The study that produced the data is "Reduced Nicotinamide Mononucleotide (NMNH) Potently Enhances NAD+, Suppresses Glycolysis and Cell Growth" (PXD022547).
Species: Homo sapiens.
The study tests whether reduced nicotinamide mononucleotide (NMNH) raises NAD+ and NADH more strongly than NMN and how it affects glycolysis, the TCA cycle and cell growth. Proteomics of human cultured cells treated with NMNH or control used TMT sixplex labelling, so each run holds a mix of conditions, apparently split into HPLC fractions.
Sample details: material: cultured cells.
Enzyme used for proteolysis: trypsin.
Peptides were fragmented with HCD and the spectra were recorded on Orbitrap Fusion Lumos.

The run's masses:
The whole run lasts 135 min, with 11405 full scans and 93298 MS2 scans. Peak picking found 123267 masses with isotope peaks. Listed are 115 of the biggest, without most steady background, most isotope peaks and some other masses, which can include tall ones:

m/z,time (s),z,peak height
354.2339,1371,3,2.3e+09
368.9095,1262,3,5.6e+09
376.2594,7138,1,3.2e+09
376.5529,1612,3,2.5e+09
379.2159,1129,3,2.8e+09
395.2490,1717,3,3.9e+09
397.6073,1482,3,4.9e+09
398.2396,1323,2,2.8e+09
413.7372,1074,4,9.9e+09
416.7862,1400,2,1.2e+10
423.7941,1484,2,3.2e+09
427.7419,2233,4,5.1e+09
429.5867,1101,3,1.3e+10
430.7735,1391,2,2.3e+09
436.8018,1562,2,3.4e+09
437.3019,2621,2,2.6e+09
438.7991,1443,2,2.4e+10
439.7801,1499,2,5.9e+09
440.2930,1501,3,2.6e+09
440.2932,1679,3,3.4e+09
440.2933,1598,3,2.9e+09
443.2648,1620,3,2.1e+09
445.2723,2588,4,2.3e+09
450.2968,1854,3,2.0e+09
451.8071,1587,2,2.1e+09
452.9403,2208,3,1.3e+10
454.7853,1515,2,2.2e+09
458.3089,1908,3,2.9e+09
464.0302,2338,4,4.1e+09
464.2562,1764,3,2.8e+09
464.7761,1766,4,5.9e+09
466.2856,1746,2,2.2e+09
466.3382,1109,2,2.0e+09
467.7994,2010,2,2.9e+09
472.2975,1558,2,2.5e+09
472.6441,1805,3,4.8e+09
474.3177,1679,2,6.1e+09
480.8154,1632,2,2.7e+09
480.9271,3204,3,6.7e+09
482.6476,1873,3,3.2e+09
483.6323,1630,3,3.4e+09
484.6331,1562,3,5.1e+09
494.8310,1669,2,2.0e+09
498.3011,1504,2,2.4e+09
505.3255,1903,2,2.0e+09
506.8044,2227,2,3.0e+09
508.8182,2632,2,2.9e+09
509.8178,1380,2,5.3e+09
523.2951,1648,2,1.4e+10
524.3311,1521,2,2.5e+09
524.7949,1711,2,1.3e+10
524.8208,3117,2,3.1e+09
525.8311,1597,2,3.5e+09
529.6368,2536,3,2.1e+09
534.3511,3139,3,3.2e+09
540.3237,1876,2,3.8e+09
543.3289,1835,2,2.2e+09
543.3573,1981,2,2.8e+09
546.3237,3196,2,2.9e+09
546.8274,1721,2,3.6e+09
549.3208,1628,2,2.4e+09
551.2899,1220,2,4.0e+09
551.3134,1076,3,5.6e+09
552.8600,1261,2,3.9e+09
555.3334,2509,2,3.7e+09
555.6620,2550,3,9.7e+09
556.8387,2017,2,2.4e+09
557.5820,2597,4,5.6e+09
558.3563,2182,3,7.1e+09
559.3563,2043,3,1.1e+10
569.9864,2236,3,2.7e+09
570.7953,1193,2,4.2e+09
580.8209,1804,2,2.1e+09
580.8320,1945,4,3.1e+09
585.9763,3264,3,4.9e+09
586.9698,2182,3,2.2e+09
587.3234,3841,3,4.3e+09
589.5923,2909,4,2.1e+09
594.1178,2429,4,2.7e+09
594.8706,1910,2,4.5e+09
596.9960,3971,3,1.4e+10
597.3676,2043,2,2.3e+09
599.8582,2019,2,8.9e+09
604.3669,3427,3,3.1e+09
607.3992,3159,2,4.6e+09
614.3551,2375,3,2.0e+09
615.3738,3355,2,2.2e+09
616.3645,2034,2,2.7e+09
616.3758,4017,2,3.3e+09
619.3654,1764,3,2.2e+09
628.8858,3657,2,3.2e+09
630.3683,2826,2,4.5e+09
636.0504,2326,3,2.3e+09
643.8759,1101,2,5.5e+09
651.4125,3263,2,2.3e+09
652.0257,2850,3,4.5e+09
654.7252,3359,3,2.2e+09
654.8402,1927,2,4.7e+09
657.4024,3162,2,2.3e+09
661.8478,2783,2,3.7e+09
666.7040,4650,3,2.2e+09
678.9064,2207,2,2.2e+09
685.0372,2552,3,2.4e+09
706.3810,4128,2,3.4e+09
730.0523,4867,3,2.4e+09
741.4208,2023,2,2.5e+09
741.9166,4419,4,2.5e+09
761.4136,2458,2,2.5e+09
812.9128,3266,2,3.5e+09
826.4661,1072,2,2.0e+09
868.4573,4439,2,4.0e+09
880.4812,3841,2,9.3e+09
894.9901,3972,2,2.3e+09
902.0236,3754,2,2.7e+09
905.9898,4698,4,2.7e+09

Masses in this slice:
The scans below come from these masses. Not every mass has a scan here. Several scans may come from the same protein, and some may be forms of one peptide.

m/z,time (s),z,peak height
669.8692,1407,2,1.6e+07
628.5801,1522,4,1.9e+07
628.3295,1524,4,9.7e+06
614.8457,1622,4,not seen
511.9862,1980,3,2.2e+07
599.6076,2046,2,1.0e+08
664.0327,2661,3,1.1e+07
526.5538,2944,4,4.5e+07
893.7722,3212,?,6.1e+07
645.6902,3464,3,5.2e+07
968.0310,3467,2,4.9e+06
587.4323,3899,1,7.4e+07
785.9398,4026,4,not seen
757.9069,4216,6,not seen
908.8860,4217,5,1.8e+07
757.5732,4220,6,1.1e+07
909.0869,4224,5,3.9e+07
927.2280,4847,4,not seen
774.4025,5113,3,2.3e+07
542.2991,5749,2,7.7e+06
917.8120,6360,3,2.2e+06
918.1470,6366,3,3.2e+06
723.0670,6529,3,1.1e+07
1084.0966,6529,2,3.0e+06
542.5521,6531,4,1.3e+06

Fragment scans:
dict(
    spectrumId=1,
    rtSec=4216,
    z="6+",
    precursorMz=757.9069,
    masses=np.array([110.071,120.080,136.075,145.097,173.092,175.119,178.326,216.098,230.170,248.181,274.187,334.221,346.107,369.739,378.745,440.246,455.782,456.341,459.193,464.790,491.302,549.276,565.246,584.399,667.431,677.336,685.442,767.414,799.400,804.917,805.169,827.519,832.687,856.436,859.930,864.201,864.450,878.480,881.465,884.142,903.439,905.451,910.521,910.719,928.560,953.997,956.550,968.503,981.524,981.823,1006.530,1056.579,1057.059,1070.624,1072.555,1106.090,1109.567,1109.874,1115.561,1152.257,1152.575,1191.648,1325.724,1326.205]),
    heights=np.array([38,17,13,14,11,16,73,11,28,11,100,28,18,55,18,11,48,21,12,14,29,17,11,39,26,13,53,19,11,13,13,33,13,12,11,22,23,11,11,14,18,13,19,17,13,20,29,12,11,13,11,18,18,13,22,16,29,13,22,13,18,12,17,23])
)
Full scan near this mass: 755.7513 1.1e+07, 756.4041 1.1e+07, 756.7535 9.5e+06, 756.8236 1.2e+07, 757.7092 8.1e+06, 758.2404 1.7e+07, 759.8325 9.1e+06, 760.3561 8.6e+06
Annotated peaks: 175.119 [y1], 274.187 [y2], 767.414 [y6], 1106.090 [y16 2+], 1325.724 [y21 2+], 884.142 [y21 3+], 456.341 [b2], 584.399 [b3], 685.442 [b4], 827.519 [b6], 928.560 [b7], 1070.624 [b9], 667.431 [b4-H2O], 110.071 [imm H], 230.170 [whole tag]
Call: (+229.16)-LLQTAATAAQQGGQANHPTAAVVTEK(+229.16)QQMLEQHLQDVR with an M+2 precursor
Match probability: 60%
Other candidates: (+229.16)-LLQTAATAAQQGGQANHPTAAVVTEK(+229.16)QQMLEQ(+0.98)HLQDVR with an M+1 precursor (10%); (+229.16)-LLQTAATAAQQGGQANHPTAAVVTEK(+229.16)Q(+0.98)QMLEQHLQDVR with an M+1 precursor (5%); (+229.16)-LLQTAATAAQQGGQANHPTAAVVTEK(+229.16)QQ(+0.98)MLEQHLQDVR with an M+1 precursor (5%)

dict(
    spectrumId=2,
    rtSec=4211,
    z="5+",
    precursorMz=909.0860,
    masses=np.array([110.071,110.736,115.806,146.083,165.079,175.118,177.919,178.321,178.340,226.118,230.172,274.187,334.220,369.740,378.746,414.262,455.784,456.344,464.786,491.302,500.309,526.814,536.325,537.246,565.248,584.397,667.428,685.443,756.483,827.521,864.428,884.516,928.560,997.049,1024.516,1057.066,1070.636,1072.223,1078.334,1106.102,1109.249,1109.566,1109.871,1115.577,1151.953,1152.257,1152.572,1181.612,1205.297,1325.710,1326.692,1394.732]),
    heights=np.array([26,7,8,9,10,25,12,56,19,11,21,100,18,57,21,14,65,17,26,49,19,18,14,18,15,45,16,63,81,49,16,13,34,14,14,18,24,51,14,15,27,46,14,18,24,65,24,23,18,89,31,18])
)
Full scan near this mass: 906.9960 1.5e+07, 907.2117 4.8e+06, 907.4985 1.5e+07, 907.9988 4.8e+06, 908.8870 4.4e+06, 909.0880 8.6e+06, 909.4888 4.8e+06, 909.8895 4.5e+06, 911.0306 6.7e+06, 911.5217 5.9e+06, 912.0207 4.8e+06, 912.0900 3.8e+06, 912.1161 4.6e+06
Annotated peaks: 175.118 [y1], 274.187 [y2], 1024.516 [y8], 1106.102 [y16 2+], 1325.710 [y21 2+], 1072.223 [y27 3+], 456.344 [b2], 584.397 [b3], 685.443 [b4], 756.483 [b5], 827.521 [b6], 928.560 [b7], 1070.636 [b9], 667.428 [b4-H2O], 110.071 [imm H], 230.172 [whole tag]
Call: (+229.16)-LLQTAATAAQQGGQANHPTAAVVTEK(+229.16)QQMLEQHLQDVR with an M+1 precursor
Match probability: 75%
Other candidates: (+229.16)-LLQTAATAAQQGGQAN(+0.98)HPTAAVVTEK(+229.16)QQMLEQHLQDVR (5%)

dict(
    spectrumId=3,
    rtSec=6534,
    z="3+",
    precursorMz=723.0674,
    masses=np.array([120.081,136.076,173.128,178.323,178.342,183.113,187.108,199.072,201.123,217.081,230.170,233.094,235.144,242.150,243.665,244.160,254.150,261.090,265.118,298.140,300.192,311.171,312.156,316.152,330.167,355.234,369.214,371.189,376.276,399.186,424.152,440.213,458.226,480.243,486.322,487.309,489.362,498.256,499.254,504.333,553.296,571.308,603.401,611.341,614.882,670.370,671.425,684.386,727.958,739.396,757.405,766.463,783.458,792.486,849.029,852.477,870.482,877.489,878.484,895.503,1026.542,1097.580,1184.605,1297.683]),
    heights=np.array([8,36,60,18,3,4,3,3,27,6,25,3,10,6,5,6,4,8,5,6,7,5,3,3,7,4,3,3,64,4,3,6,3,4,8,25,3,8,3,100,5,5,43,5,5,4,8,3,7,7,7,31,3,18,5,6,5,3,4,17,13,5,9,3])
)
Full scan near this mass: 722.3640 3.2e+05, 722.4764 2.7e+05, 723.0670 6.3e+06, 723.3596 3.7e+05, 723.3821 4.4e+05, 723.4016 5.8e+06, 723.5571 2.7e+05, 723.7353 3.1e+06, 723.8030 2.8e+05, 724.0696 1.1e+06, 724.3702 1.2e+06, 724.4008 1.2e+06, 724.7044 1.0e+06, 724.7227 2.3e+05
Annotated peaks: 376.276 [y1], 504.333 [y2], 603.401 [y3], 766.463 [y4], 895.503 [y5], 1026.542 [y6], 1097.580 [y7], 1184.605 [y8], 1297.683 [y9], 201.123 [b2], 300.192 [b3], 757.405 [b8], 870.482 [b9], 486.322 [y2-H2O], 487.309 [y2-NH3], 244.160 [y2-NH3 2+], 877.489 [y5-H2O], 878.484 [y5-NH3], 183.113 [b2-H2O], 369.214 [b4-H2O], 498.256 [b5-H2O], 611.341 [b6-H2O], 739.396 [b8-H2O], 852.477 [b9-H2O], 173.128 [a2], 187.108 [int. VS], 199.072 [int. SE-H2O], 217.081 [int. SE], 233.094 [int. ME-CO], 242.150 [int. LAG], 261.090 [int. ME], 298.140 [int. VSE-H2O], 312.156 [int. SEL-H2O], 316.152 [int. VSE], 330.167 [int. SEL], 355.234 [int. LAGL], 371.189 [int. ELAG], 424.152 [int. MEY], 136.076 [imm Y], 230.170 [whole tag]
Call: SIVSELAGLLSAMEYVQK(+229.16)
Match probability: 99%

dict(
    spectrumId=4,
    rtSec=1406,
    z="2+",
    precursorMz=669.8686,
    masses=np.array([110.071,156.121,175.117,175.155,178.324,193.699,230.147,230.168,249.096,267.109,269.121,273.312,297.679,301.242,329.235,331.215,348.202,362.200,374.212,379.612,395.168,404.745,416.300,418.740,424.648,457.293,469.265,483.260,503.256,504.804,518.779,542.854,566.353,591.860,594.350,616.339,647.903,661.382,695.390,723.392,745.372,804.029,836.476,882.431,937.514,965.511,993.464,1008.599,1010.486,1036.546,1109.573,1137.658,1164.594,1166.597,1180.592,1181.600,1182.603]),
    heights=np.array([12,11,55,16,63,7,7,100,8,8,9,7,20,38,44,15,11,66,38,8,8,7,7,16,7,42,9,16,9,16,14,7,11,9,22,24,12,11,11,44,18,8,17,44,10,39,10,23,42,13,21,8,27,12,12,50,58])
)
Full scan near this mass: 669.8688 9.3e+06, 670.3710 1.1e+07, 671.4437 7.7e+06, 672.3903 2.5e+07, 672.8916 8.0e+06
Annotated peaks: 175.117 [y1], 374.212 [y3], 503.256 [y4], 616.339 [y5], 745.372 [y6], 882.431 [y7], 1010.486 [y8], 329.235 [b1], 457.293 [b2], 594.350 [b3], 723.392 [b4], 362.200 [b4 2+], 836.476 [b5], 418.740 [b5 2+], 965.511 [b6], 483.260 [b6 2+], 1036.546 [b7], 518.779 [b7 2+], 1164.594 [b8], 993.464 [y8-NH3], 301.242 [a1], 566.353 [a3], 110.071 [imm H], 230.168 [whole tag]
Call: (+229.16)-VQHELEAQR
Match probability: 99%

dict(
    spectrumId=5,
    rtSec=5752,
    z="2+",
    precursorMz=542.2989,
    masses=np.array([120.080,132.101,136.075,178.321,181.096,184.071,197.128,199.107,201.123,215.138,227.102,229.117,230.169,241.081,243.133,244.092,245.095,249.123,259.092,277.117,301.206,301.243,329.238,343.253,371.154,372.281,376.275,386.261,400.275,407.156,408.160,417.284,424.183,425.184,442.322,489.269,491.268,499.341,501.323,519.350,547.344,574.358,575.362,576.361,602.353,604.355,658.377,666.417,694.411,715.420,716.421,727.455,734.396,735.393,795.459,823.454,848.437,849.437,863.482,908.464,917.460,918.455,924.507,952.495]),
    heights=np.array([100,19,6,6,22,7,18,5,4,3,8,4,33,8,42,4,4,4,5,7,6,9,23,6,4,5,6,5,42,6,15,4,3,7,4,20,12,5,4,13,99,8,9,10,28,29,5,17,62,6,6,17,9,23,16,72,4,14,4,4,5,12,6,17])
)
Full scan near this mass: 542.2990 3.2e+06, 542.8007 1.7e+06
Annotated peaks: 132.101 [y1], 329.238 [b1], 400.275 [b2], 547.344 [b3], 694.411 [b4], 823.454 [b5], 952.495 [b6], 243.133 [y2-H2O], 301.243 [a1], 372.281 [a2], 519.350 [a3], 666.417 [a4], 795.459 [a5], 924.507 [a6], 241.081 [int. EE-H2O], 249.123 [int. FE-CO], 259.092 [int. EE], 277.117 [int. FE], 424.183 [int. FFE], 120.080 [imm F], 230.169 [whole tag]
Call: (+229.16)-VAFFEEL
Match probability: 99%

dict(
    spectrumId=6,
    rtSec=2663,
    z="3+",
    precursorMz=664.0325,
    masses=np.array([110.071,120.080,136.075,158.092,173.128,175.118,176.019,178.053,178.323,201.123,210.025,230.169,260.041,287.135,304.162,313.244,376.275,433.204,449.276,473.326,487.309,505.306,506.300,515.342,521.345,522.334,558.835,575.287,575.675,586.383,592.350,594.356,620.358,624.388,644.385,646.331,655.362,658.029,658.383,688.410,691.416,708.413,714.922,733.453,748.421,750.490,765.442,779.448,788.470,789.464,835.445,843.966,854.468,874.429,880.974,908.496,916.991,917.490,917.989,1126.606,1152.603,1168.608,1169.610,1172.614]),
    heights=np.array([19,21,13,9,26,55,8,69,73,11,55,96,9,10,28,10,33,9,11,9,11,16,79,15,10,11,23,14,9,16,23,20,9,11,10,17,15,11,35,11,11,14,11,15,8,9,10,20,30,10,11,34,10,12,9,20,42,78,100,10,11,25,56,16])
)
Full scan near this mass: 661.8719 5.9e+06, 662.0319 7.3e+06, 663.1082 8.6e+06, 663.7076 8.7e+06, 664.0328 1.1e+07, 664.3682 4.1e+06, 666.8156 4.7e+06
Annotated peaks: 175.118 [y1], 304.162 [y2], 433.204 [y3], 874.429 [y7], 708.413 [y10 2+], 575.287 [b3], 646.331 [b4], 558.835 [b6 2+], 594.356 [b7 2+], 658.383 [b8 2+], 714.922 [b9 2+], 779.448 [b10 2+], 843.966 [b11 2+], 908.496 [b12 2+], 158.092 [y1-NH3], 287.135 [y2-NH3], 835.445 [b11-NH3 2+], 658.029 [precursor-H2O 3+], 230.169 [whole tag]
Call: (+229.16)-ESEALK(+229.16)AQLEEER
Match probability: 99%

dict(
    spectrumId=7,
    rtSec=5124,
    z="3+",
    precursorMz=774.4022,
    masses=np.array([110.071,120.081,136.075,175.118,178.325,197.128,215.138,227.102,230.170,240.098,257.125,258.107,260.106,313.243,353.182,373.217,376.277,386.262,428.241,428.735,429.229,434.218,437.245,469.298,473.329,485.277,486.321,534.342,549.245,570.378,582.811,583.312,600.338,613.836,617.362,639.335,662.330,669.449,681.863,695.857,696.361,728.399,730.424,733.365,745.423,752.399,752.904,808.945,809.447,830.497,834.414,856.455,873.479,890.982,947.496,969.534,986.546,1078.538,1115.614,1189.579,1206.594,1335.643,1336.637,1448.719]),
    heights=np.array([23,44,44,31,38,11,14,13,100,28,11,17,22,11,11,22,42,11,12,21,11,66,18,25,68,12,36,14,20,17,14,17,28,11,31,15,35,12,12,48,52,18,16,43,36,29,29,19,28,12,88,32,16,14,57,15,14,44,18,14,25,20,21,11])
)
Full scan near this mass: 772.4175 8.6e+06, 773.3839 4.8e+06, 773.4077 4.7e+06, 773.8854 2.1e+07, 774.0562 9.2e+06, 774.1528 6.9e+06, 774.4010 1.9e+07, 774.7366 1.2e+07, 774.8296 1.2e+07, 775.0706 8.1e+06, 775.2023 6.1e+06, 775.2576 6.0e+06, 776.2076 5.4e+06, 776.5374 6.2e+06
Annotated peaks: 175.118 [y1], 434.218 [y3], 549.245 [y4], 662.330 [y5], 733.365 [y6], 834.414 [y7], 947.496 [y8], 1078.538 [y9], 1206.594 [y10], 1335.643 [y11], 1448.719 [y12], 486.321 [b2], 617.362 [b3], 745.423 [b4], 373.217 [b4 2+], 873.479 [b5], 437.245 [b5 2+], 1115.614 [b7], 1189.579 [y10-NH3], 469.298 [b2-NH3], 600.338 [b3-NH3], 728.399 [b4-NH3], 856.455 [b5-NH3], 428.241 [b5-H2O 2+], 428.735 [b5-NH3 2+], 969.534 [b6-NH3], 485.277 [b6-NH3 2+], 197.128 [int. LT-H2O], 215.138 [int. LT], 240.098 [int. EQ-H2O], 257.125 [int. QQ], 258.107 [int. EQ], 260.106 [int. MQ], 230.170 [whole tag], 1336.637 [y11 isotope]
Call: QK(+229.16)MQQLEQMLTALDQMR
Match probability: 99%

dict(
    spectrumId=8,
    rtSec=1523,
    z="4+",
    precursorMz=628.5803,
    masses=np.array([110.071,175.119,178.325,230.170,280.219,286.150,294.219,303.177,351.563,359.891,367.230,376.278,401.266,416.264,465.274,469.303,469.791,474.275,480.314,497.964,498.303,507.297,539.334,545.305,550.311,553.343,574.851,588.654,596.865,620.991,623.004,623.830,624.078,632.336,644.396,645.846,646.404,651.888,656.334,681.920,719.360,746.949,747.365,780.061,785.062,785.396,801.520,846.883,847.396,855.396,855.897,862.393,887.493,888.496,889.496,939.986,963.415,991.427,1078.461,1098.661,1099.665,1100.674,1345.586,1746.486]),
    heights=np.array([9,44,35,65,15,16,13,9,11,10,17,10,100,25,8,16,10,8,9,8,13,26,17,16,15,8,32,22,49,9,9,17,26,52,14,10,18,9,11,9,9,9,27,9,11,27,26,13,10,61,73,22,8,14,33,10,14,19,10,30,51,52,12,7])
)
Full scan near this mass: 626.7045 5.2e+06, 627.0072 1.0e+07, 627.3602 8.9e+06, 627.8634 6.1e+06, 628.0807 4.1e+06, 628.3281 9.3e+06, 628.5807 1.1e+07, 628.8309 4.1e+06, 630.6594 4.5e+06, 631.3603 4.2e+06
Annotated peaks: 175.119 [y1], 303.177 [y2], 416.264 [y3], 545.305 [y4], 632.336 [y5], 747.365 [y6], 862.393 [y7], 991.427 [y8], 1345.586 [y12], 855.396 [y15 2+], 294.219 [b1 2+], 801.520 [b3], 401.266 [b3 2+], 469.791 [b4 2+], 507.297 [b10 3+], 550.311 [b11 3+], 588.654 [b12 3+], 939.986 [b13 2+], 286.150 [y2-NH3], 846.883 [y15-NH3 2+], 539.334 [b5-NH3 2+], 574.851 [b6-NH3 2+], 651.888 [b8-NH3 2+], 623.830 [precursor-H2O 4+], 624.078 [precursor-NH3 4+], 110.071 [imm H], 230.170 [whole tag], 855.897 [y15 2+ isotope]
Call: (+229.16)-K(+229.16)VDHRAPGAEEDDSELQR with an M+1 precursor
Match probability: 99%

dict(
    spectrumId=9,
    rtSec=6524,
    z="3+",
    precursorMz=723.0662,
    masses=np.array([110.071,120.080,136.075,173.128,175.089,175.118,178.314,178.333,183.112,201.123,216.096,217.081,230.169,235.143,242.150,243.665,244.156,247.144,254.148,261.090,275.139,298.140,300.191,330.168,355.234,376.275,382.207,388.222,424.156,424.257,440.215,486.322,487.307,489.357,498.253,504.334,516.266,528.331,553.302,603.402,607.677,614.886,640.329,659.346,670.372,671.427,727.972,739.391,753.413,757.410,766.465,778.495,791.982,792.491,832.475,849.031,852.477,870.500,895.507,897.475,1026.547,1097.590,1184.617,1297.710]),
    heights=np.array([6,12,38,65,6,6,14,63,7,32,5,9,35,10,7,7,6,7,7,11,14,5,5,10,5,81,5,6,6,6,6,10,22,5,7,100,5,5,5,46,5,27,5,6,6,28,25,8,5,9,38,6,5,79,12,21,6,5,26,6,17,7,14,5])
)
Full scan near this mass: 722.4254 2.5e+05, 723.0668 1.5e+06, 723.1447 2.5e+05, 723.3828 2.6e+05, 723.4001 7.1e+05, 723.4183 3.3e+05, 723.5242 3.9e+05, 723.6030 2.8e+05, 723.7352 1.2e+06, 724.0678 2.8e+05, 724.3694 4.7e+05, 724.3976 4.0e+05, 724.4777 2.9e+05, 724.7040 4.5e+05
The same precursor as scan 3 and at about the same time. Recurring here: that scan's y2, y3, y4, y5, y6, y7, y8 and y9.
Annotated peaks: 376.275 [y1], 504.334 [y2], 603.402 [y3], 766.465 [y4], 895.507 [y5], 1026.547 [y6], 1097.590 [y7], 1184.617 [y8], 1297.710 [y9], 201.123 [b2], 300.191 [b3], 516.266 [b5], 757.410 [b8], 870.500 [b9], 486.322 [y2-H2O], 487.307 [y2-NH3], 244.156 [y2-NH3 2+], 183.112 [b2-H2O], 498.253 [b5-H2O], 739.391 [b8-H2O], 852.477 [b9-H2O], 173.128 [a2], 217.081 [int. SE], 242.150 [int. LAG], 261.090 [int. ME], 330.168 [int. SEL], 355.234 [int. LAGL], 424.156 [int. MEY], 136.075 [imm Y], 230.169 [whole tag]
Call: SIVSELAGLLSAMEYVQK(+229.16)
Match probability: 99%

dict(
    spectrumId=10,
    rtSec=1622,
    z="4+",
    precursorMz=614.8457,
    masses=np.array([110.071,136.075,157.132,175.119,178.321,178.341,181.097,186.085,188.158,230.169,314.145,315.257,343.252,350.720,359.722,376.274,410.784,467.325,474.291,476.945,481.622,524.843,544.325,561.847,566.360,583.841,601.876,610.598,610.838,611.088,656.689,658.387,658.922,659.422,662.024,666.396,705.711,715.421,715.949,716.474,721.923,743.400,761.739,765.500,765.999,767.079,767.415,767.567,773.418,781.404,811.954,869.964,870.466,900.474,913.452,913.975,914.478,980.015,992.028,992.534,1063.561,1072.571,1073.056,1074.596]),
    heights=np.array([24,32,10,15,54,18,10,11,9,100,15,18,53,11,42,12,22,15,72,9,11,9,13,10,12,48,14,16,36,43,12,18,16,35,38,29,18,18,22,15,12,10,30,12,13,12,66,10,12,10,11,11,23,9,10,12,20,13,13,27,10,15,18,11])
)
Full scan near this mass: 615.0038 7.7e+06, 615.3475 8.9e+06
Annotated peaks: 175.119 [y1], 359.722 [y4 2+], 476.945 [y8 3+], 992.028 [y13 2+], 343.252 [b1], 474.291 [b2], 900.474 [b6], 869.964 [b11 2+], 350.720 [y4-H2O 2+], 315.257 [a1], 544.325 [int. EK(+229.16)G], 110.071 [imm H], 230.169 [whole tag], 992.534 [y13 2+ isotope]
Call: (+229.16)-LMPSNQQHK(+229.16)TDEK(+229.16)GR
Match probability: 99%

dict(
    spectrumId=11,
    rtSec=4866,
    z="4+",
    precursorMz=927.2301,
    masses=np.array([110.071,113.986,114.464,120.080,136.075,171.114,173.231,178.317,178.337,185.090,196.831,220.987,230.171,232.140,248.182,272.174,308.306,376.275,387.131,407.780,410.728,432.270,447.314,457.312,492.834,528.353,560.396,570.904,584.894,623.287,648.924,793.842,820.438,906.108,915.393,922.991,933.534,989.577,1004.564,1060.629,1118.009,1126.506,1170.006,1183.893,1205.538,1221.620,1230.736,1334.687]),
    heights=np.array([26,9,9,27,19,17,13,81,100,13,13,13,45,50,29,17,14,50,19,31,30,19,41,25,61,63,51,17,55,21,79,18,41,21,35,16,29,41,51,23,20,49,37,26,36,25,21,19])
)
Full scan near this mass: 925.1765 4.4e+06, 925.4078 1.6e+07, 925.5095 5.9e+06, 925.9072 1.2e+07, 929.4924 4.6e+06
Annotated peaks: 232.140 [y2], 623.287 [y5], 793.842 [y13 2+], 915.393 [y15 2+], 1126.506 [y19 2+], 1170.006 [y20 2+], 1205.538 [y21 2+], 407.780 [b3 2+], 457.312 [b4 2+], 492.834 [b5 2+], 528.353 [b6 2+], 584.894 [b7 2+], 648.924 [b8 2+], 1060.629 [b16 2+], 120.080 [imm F], 230.171 [whole tag]
Call: (+229.16)-K(+229.16)VQVAALQASPPLDQDDRAFEVMDEFDGR
Match probability: 90%

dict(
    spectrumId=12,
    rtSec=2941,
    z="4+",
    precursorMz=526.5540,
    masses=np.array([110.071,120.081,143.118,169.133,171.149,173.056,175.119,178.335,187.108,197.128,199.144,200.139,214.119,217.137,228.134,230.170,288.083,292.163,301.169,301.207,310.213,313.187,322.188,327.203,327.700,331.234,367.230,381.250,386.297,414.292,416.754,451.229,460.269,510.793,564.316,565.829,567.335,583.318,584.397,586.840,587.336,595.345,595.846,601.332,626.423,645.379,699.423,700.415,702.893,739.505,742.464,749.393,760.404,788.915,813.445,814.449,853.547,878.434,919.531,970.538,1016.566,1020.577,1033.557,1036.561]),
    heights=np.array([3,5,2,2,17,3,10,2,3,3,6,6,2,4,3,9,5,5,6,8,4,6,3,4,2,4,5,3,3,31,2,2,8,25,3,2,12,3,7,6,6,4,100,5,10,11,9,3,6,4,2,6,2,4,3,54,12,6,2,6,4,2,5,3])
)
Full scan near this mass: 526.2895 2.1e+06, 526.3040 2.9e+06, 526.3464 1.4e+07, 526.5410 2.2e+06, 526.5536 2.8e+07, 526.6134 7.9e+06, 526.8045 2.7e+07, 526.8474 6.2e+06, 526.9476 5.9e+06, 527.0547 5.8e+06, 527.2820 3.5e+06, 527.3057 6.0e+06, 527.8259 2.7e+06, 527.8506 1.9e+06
Annotated peaks: 175.119 [y1], 416.754 [y4 2+], 919.531 [y5], 460.269 [y5 2+], 1020.577 [y6], 510.793 [y6 2+], 567.335 [y7 2+], 595.846 [y8 2+], 645.379 [y9 2+], 702.893 [y10 2+], 760.404 [y11 2+], 788.915 [y12 2+], 301.207 [b1], 414.292 [b2], 584.397 [b4], 699.423 [b5], 814.449 [b6], 970.538 [b8], 586.840 [y8-H2O 2+], 587.336 [y8-NH3 2+], 386.297 [a2], 173.056 [int. GD], 288.083 [int. GDD], 110.071 [imm H], 230.170 [whole tag]
Call: (+229.16)-ALIGDDVGLTSYK(+229.16)HR
Match probability: 99%
Probably mixed in: (+229.16)-HFSVEGQLEFR, charge 3, m/z 526.61; its peaks: 322.188 [y2], 451.229 [y3], 564.316 [y4], 601.332 [b3], 749.393 [y6], 878.434 [y7]

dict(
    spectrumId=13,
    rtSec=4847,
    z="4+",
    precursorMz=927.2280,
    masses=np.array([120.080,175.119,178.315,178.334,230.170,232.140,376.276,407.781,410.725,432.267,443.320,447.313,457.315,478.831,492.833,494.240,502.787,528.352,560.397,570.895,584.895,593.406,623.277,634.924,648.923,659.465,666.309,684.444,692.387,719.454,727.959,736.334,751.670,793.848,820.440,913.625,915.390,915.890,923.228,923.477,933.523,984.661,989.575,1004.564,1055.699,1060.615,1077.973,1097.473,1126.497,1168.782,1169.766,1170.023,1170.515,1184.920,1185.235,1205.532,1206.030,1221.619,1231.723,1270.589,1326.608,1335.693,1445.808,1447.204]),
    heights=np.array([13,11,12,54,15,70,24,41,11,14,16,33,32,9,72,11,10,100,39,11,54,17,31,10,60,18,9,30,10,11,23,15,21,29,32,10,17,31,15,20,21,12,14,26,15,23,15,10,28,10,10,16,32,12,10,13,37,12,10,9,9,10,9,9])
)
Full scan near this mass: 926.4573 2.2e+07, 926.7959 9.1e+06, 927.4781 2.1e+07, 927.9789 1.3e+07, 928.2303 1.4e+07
Same precursor as scan 11 and at about the same time. Shared peaks include scan 11's b16 2+, y2, y5, y13 2+, y15 2+, y19 2+, y20 2+ and y21 2+.
Annotated peaks: 175.119 [y1], 232.140 [y2], 494.240 [y4], 623.277 [y5], 736.334 [y12 2+], 793.848 [y13 2+], 915.390 [y15 2+], 1077.973 [y18 2+], 1126.497 [y19 2+], 1170.023 [y20 2+], 1205.532 [y21 2+], 407.781 [b3 2+], 913.625 [b4], 457.315 [b4 2+], 984.661 [b5], 492.833 [b5 2+], 1055.699 [b6], 528.352 [b6 2+], 1168.782 [b7], 584.895 [b7 2+], 648.923 [b8 2+], 684.444 [b9 2+], 727.959 [b10 2+], 1060.615 [b16 2+], 666.309 [int. PPLDQD], 120.080 [imm F], 230.170 [whole tag], 915.890 [y15 2+ isotope], 1170.515 [y20 2+ isotope], 1206.030 [y21 2+ isotope]
Call: (+229.16)-K(+229.16)VQVAALQASPPLDQDDRAFEVMDEFDGR
Match probability: 99%

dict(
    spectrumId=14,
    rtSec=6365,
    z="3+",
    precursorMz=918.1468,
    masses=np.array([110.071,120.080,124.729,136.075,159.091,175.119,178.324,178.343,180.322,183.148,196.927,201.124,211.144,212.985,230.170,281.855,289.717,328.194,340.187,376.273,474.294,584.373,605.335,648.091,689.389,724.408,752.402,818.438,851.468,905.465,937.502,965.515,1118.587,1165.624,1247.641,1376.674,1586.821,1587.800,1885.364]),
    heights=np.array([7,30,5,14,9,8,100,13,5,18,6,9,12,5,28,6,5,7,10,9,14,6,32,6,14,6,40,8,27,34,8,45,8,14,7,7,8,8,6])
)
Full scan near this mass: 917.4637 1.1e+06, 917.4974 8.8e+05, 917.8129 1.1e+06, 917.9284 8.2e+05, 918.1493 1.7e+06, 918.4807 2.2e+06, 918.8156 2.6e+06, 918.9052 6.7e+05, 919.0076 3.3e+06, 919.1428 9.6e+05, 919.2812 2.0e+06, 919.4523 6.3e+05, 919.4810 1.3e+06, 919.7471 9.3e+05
Annotated peaks: 175.119 [y1], 689.389 [y6], 818.438 [y7], 905.465 [y8], 1118.587 [y10], 1247.641 [y11], 1376.674 [y12], 1586.821 [y14], 474.294 [b2], 605.335 [b3], 752.402 [b4], 851.468 [b5], 965.515 [b6], 1165.624 [b8], 724.408 [a4], 183.148 [int. PL-CO], 201.124 [int. IS], 211.144 [int. PL], 340.187 [int. PLE], 120.080 [imm F], 230.170 [whole tag]
Call: (+229.16)-MLMFVNISPLEENVSESLNSLR with an M+1 precursor
Match probability: 99%

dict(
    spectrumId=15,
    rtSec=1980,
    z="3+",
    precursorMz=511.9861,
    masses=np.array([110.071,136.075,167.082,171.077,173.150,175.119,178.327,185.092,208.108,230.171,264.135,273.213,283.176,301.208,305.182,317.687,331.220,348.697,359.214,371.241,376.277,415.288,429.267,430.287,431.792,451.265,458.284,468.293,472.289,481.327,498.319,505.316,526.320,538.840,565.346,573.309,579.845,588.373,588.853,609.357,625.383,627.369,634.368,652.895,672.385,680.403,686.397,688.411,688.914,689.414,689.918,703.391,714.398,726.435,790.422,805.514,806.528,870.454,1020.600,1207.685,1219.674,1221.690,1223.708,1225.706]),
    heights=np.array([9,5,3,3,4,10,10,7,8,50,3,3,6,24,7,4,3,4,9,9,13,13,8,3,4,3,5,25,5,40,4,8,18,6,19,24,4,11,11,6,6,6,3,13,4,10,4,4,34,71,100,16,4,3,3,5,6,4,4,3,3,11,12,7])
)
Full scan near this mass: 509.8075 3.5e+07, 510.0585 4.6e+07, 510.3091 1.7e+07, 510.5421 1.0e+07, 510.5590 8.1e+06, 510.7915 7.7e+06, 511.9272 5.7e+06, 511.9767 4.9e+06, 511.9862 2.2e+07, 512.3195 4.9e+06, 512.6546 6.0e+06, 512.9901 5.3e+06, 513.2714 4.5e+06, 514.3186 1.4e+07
Annotated peaks: 376.277 [y1], 505.316 [y2], 431.792 [y3 2+], 481.327 [y4 2+], 538.840 [y5 2+], 588.373 [y6 2+], 359.214 [b1], 458.284 [b2], 573.309 [b3], 672.385 [b4], 579.845 [b6 2+], 331.220 [a1], 430.287 [a2], 230.171 [whole tag]
Call: (+229.16)-EVDVK(+229.16)EK(+229.16)
Match probability: 99%

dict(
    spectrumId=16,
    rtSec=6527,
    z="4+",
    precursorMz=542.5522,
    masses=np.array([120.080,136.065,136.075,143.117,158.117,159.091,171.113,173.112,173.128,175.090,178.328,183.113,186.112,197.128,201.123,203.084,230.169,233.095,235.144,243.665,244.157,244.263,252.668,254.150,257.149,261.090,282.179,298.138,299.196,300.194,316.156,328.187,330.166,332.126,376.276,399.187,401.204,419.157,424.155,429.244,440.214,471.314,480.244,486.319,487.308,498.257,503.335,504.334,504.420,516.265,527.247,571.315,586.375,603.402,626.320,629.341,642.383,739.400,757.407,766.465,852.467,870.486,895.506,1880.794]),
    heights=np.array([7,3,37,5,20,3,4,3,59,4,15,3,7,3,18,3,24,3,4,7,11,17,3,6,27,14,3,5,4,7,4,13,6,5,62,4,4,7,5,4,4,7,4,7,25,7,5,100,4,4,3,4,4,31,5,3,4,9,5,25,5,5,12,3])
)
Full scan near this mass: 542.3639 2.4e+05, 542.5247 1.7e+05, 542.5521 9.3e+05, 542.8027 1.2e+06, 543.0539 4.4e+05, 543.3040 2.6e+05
Same neutral mass as scan 3, in a different charge state and at about the same time. Recurring here: that scan's b3, b8, b9, y1, y2, y3, y4 and y5.
Annotated peaks: 376.276 [y1], 504.334 [y2], 252.668 [y2 2+], 603.402 [y3], 766.465 [y4], 895.506 [y5], 201.123 [b2], 300.194 [b3], 516.265 [b5], 757.407 [b8], 870.486 [b9], 487.308 [y2-NH3], 244.157 [y2-NH3 2+], 586.375 [y3-NH3], 183.113 [b2-H2O], 282.179 [b3-H2O], 498.257 [b5-H2O], 739.400 [b8-H2O], 173.128 [a2], 143.117 [int. GL-CO], 171.113 [int. GL], 175.090 [int. AM-CO], 203.084 [int. AM], 233.095 [int. ME-CO], 261.090 [int. ME], 330.166 [int. SEL], 332.126 [int. AME], 401.204 [int. SELA], 419.157 [int. SAME], 424.155 [int. MEY], 136.075 [imm Y], 230.169 [whole tag]
Call: SIVSELAGLLSAMEYVQK(+229.16)
Match probability: 99%

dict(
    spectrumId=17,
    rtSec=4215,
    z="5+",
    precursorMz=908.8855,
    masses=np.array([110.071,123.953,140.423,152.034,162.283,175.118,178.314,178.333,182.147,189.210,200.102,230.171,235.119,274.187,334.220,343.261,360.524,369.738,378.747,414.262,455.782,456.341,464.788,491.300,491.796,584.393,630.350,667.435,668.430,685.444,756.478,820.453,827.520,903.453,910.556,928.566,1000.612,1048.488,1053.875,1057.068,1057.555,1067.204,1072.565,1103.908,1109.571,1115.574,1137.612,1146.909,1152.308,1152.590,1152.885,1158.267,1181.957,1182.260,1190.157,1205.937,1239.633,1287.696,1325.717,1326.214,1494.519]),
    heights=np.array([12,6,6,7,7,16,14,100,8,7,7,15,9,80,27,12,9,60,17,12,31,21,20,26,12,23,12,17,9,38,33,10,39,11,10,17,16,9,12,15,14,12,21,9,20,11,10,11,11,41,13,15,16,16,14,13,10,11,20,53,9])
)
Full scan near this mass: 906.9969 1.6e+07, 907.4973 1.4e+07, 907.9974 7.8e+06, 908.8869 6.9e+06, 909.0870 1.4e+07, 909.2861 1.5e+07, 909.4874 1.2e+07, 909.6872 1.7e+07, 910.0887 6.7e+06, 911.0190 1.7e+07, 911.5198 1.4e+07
Annotated peaks: 175.118 [y1], 274.187 [y2], 630.350 [y5], 1137.612 [y9], 1325.717 [y21 2+], 343.261 [b1], 456.341 [b2], 584.393 [b3], 685.444 [b4], 756.478 [b5], 827.520 [b6], 928.566 [b7], 667.435 [b4-H2O], 668.430 [b4-NH3], 910.556 [b7-H2O], 110.071 [imm H], 230.171 [whole tag], 1326.214 [y21 2+ isotope]
Call: (+229.16)-LLQTAATAAQQGGQANHPTAAVVTEK(+229.16)QQMLEQHLQDVR
Match probability: 90%

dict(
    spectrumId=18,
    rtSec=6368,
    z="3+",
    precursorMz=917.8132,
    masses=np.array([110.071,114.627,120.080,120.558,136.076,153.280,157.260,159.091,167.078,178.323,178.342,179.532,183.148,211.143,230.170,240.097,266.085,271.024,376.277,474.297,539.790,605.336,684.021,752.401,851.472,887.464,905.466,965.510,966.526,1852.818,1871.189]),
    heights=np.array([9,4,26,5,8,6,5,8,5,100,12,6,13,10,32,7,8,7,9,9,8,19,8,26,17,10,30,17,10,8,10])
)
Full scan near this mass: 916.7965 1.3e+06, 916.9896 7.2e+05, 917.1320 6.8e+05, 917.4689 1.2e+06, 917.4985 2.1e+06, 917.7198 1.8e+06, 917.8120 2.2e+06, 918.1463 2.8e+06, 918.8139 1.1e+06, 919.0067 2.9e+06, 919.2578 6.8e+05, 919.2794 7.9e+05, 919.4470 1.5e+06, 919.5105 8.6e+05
Annotated peaks: 905.466 [y8], 474.297 [b2], 605.336 [b3], 752.401 [b4], 851.472 [b5], 965.510 [b6], 887.464 [y8-H2O], 120.080 [imm F], 230.170 [whole tag]
Call: (+229.16)-MLMFVNISPLEENVSESLNSLR
Match probability: 90%

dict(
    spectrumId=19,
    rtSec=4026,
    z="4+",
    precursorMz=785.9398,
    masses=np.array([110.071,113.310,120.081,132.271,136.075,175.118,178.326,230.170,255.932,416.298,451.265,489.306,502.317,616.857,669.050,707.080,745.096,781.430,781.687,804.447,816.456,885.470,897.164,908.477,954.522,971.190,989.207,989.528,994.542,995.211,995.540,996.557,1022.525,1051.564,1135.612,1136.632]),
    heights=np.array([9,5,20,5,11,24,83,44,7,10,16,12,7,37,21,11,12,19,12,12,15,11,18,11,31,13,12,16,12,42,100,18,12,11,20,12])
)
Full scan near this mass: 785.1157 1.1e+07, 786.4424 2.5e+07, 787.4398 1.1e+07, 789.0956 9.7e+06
Annotated peaks: 175.118 [y1], 451.265 [y3], 908.477 [y7], 1022.525 [y8], 1135.612 [y9], 804.447 [y11 2+], 954.522 [y14 2+], 616.857 [b7 2+], 669.050 [b12 3+], 816.456 [b16 3+], 897.164 [b18 3+], 989.207 [b20 3+], 781.430 [precursor-NH3 4+], 136.075 [imm Y], 230.170 [whole tag], 781.687 [precursor-NH3 4+ isotope]
Call: (+229.16)-SAVC(+57.02)K(+229.16)LDSVNK(+229.16)DLNSQLEYLR with an M+1 precursor
Match probability: 90%

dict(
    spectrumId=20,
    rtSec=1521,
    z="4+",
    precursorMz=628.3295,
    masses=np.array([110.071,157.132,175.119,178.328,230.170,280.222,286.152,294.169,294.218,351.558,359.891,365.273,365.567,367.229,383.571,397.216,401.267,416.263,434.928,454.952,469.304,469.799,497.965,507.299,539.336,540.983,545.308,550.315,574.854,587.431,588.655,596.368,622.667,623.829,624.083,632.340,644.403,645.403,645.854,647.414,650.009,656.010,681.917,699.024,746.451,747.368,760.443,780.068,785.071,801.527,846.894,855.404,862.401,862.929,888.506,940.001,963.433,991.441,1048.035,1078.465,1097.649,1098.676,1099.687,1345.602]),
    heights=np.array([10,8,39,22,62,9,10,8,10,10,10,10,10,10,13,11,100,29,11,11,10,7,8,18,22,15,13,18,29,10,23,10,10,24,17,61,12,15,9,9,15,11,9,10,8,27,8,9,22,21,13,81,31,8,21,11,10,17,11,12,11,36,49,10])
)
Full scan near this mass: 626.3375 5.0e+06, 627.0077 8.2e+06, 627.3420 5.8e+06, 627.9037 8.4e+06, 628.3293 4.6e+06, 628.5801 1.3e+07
Annotated peaks: 175.119 [y1], 416.263 [y3], 545.308 [y4], 632.340 [y5], 747.368 [y6], 862.401 [y7], 991.441 [y8], 1345.602 [y12], 855.404 [y15 2+], 587.431 [b1], 294.218 [b1 2+], 801.527 [b3], 401.267 [b3 2+], 469.799 [b4 2+], 365.567 [b5 3+], 760.443 [b10 2+], 507.299 [b10 3+], 550.315 [b11 3+], 588.655 [b12 3+], 940.001 [b13 2+], 656.010 [b14 3+], 1048.035 [b15 2+], 699.024 [b15 3+], 286.152 [y2-NH3], 846.894 [y15-NH3 2+], 539.336 [b5-NH3 2+], 574.854 [b6-NH3 2+], 623.829 [precursor-H2O 4+], 624.083 [precursor-NH3 4+], 294.169 [int. HR], 110.071 [imm H], 230.170 [whole tag]
Call: (+229.16)-K(+229.16)VDHRAPGAEEDDSELQR
Match probability: 99%

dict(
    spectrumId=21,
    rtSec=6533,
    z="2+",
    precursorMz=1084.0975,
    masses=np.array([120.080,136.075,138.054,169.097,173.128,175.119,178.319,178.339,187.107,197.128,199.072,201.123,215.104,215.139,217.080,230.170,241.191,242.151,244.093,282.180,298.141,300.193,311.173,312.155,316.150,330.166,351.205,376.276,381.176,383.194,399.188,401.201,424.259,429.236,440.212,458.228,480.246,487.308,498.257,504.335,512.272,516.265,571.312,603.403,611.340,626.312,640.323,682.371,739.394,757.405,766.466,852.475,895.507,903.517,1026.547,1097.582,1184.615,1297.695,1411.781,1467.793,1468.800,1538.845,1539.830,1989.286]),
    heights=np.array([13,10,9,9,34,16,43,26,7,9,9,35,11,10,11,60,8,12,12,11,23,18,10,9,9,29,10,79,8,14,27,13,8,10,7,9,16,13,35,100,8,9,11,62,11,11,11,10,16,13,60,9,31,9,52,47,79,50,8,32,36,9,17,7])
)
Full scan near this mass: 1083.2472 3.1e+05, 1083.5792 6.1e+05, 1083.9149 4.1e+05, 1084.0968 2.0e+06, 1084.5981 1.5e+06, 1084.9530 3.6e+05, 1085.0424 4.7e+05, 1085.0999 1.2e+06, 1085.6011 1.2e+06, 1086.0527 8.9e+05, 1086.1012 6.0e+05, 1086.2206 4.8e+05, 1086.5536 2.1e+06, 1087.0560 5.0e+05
Same neutral mass as scan 3, in a different charge state and at about the same time. The peaks in common include that scan's y2, y3, y4, y5, y6, y7, y8 and y9.
Annotated peaks: 376.276 [y1], 504.335 [y2], 603.403 [y3], 766.466 [y4], 895.507 [y5], 1026.547 [y6], 1097.582 [y7], 1184.615 [y8], 1297.695 [y9], 1467.793 [y11], 1538.845 [y12], 201.123 [b2], 300.193 [b3], 516.265 [b5], 757.405 [b8], 487.308 [y2-NH3], 282.180 [b3-H2O], 498.257 [b5-H2O], 611.340 [b6-H2O], 682.371 [b7-H2O], 739.394 [b8-H2O], 852.475 [b9-H2O], 173.128 [a2], 169.097 [int. VS-H2O], 187.107 [int. VS], 199.072 [int. SE-H2O], 217.080 [int. SE], 242.151 [int. LAG], 298.141 [int. VSE-H2O], 312.155 [int. SEL-H2O], 316.150 [int. VSE], 330.166 [int. SEL], 401.201 [int. SELA], 429.236 [int. IVSE], 136.075 [imm Y], 230.170 [whole tag], 1468.800 [y11 isotope]
Call: SIVSELAGLLSAMEYVQK(+229.16)
Match probability: 99%

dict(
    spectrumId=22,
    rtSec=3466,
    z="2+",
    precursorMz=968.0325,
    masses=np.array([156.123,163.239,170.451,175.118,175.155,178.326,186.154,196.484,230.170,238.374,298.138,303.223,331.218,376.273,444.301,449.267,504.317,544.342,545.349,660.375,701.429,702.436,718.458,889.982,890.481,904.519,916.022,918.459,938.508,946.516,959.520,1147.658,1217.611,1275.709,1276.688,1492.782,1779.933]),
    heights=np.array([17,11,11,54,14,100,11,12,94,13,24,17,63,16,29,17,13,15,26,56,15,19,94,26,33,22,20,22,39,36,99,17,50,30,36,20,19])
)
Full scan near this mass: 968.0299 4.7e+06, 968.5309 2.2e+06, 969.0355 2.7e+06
Annotated peaks: 175.118 [y1], 718.458 [y3], 904.519 [y5], 331.218 [b1], 444.301 [b2], 545.349 [b3], 660.375 [b4], 918.459 [b6], 1217.611 [b9], 701.429 [y3-NH3], 303.223 [a1], 959.520 [precursor-NH3 2+], 544.342 [int. WK(+229.16)], 230.170 [whole tag]
Call: (+229.16)-TLTDEELADWK(+229.16)R
Match probability: 99%

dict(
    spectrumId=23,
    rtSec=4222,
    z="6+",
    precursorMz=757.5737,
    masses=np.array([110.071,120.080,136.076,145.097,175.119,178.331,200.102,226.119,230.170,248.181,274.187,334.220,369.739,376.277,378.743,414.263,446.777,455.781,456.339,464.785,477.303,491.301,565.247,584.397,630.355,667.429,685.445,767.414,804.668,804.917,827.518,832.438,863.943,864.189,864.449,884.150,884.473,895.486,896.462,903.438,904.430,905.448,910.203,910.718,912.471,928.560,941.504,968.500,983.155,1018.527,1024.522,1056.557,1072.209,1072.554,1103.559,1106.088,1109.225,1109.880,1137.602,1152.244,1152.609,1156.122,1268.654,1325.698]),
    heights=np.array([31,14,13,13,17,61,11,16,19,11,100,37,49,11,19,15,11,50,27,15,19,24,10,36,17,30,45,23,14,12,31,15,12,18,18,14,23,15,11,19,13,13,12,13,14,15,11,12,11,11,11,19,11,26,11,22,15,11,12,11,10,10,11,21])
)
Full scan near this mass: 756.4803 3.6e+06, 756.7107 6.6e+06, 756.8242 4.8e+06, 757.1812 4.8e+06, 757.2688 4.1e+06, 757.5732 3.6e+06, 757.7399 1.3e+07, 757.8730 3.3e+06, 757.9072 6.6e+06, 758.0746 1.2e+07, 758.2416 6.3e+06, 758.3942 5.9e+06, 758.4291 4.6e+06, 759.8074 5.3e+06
The same neutral mass as scan 17, in a different charge state and at about the same time. The peaks in common include that scan's b4, b6, b7, y1, y2, y5, y9 and y21 2+.
Annotated peaks: 175.119 [y1], 274.187 [y2], 630.355 [y5], 767.414 [y6], 895.486 [y7], 1024.522 [y8], 1137.602 [y9], 1268.654 [y10], 941.504 [y13 2+], 1056.557 [y15 2+], 1106.088 [y16 2+], 1325.698 [y21 2+], 884.150 [y21 3+], 1072.209 [y27 3+], 456.339 [b2], 584.397 [b3], 685.445 [b4], 827.518 [b6], 928.560 [b7], 667.429 [b4-H2O], 200.102 [int. AQ], 110.071 [imm H], 230.170 [whole tag]
Call: (+229.16)-LLQTAATAAQQGGQANHPTAAVVTEK(+229.16)QQMLEQHLQDVR
Match probability: 90%

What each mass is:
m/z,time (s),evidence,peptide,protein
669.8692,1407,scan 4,(+229.16)-VQHELEAQR,EVPL
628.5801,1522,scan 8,(+229.16)-K(+229.16)VDHRAPGAEEDDSELQR with an M+1 precursor,NCBP3
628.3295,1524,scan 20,(+229.16)-K(+229.16)VDHRAPGAEEDDSELQR,NCBP3
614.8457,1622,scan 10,(+229.16)-LMPSNQQHK(+229.16)TDEK(+229.16)GR,SMCHD1
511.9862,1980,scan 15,(+229.16)-EVDVK(+229.16)EK(+229.16),EVPL
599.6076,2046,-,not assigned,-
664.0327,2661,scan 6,(+229.16)-ESEALK(+229.16)AQLEEER,EVPL
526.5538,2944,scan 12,(+229.16)-ALIGDDVGLTSYK(+229.16)HR,NCBP3
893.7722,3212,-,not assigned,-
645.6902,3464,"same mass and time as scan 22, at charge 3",(+229.16)-TLTDEELADWK(+229.16)R,STAT3
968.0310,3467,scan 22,(+229.16)-TLTDEELADWK(+229.16)R,STAT3
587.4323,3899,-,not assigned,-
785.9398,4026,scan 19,(+229.16)-SAVC(+57.02)K(+229.16)LDSVNK(+229.16)DLNSQLEYLR with an M+1 precursor,SMCHD1
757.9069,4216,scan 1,(+229.16)-LLQTAATAAQQGGQANHPTAAVVTEK(+229.16)QQMLEQHLQDVR with an M+2 precursor (uncertain),STAT3
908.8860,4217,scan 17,(+229.16)-LLQTAATAAQQGGQANHPTAAVVTEK(+229.16)QQMLEQHLQDVR,STAT3
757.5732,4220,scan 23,(+229.16)-LLQTAATAAQQGGQANHPTAAVVTEK(+229.16)QQMLEQHLQDVR,STAT3
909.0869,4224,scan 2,(+229.16)-LLQTAATAAQQGGQANHPTAAVVTEK(+229.16)QQMLEQHLQDVR with an M+1 precursor (uncertain),STAT3
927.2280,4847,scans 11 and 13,(+229.16)-K(+229.16)VQVAALQASPPLDQDDRAFEVMDEFDGR,TJP2
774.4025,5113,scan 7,QK(+229.16)MQQLEQMLTALDQMR,STAT3
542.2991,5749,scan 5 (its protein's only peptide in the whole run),(+229.16)-VAFFEEL,NF2 (rests on one peptide)
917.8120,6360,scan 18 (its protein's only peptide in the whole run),(+229.16)-MLMFVNISPLEENVSESLNSLR,KIFC1 (rests on one peptide)
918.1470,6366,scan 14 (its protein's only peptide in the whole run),(+229.16)-MLMFVNISPLEENVSESLNSLR with an M+1 precursor,KIFC1 (rests on one peptide)
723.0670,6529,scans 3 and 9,SIVSELAGLLSAMEYVQK(+229.16),STAT3
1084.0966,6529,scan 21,SIVSELAGLLSAMEYVQK(+229.16),STAT3
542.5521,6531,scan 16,SIVSELAGLLSAMEYVQK(+229.16),STAT3

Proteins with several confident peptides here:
- Scans 1, 2, 3, 7, 9, 16, 17, 21, 22 and 23: 4 peptides of Signal transducer and activator of transcription 3 (STAT3, P40763). These scans cover residues 115-152, 198-214 and 216-245 of its 770 residues.
- Scans 4, 6 and 15: 3 peptides of Envoplakin (EVPL, Q92817). These scans cover residues 913-925, 931-939 and 1067-1073 of its 2033 residues.
- Scans 8, 12 and 20: 2 peptides of Nuclear cap-binding protein subunit 3 (NCBP3, Q53F19). These scans cover residues 317-331 and 562-579 of its 620 residues.
- Scans 10 and 19: 2 peptides of Structural maintenance of chromosomes flexible hinge domain-containing protein 1 (SMCHD1, A6NHR9). These scans cover residues 1310-1324 and 1914-1934 of its 2005 residues.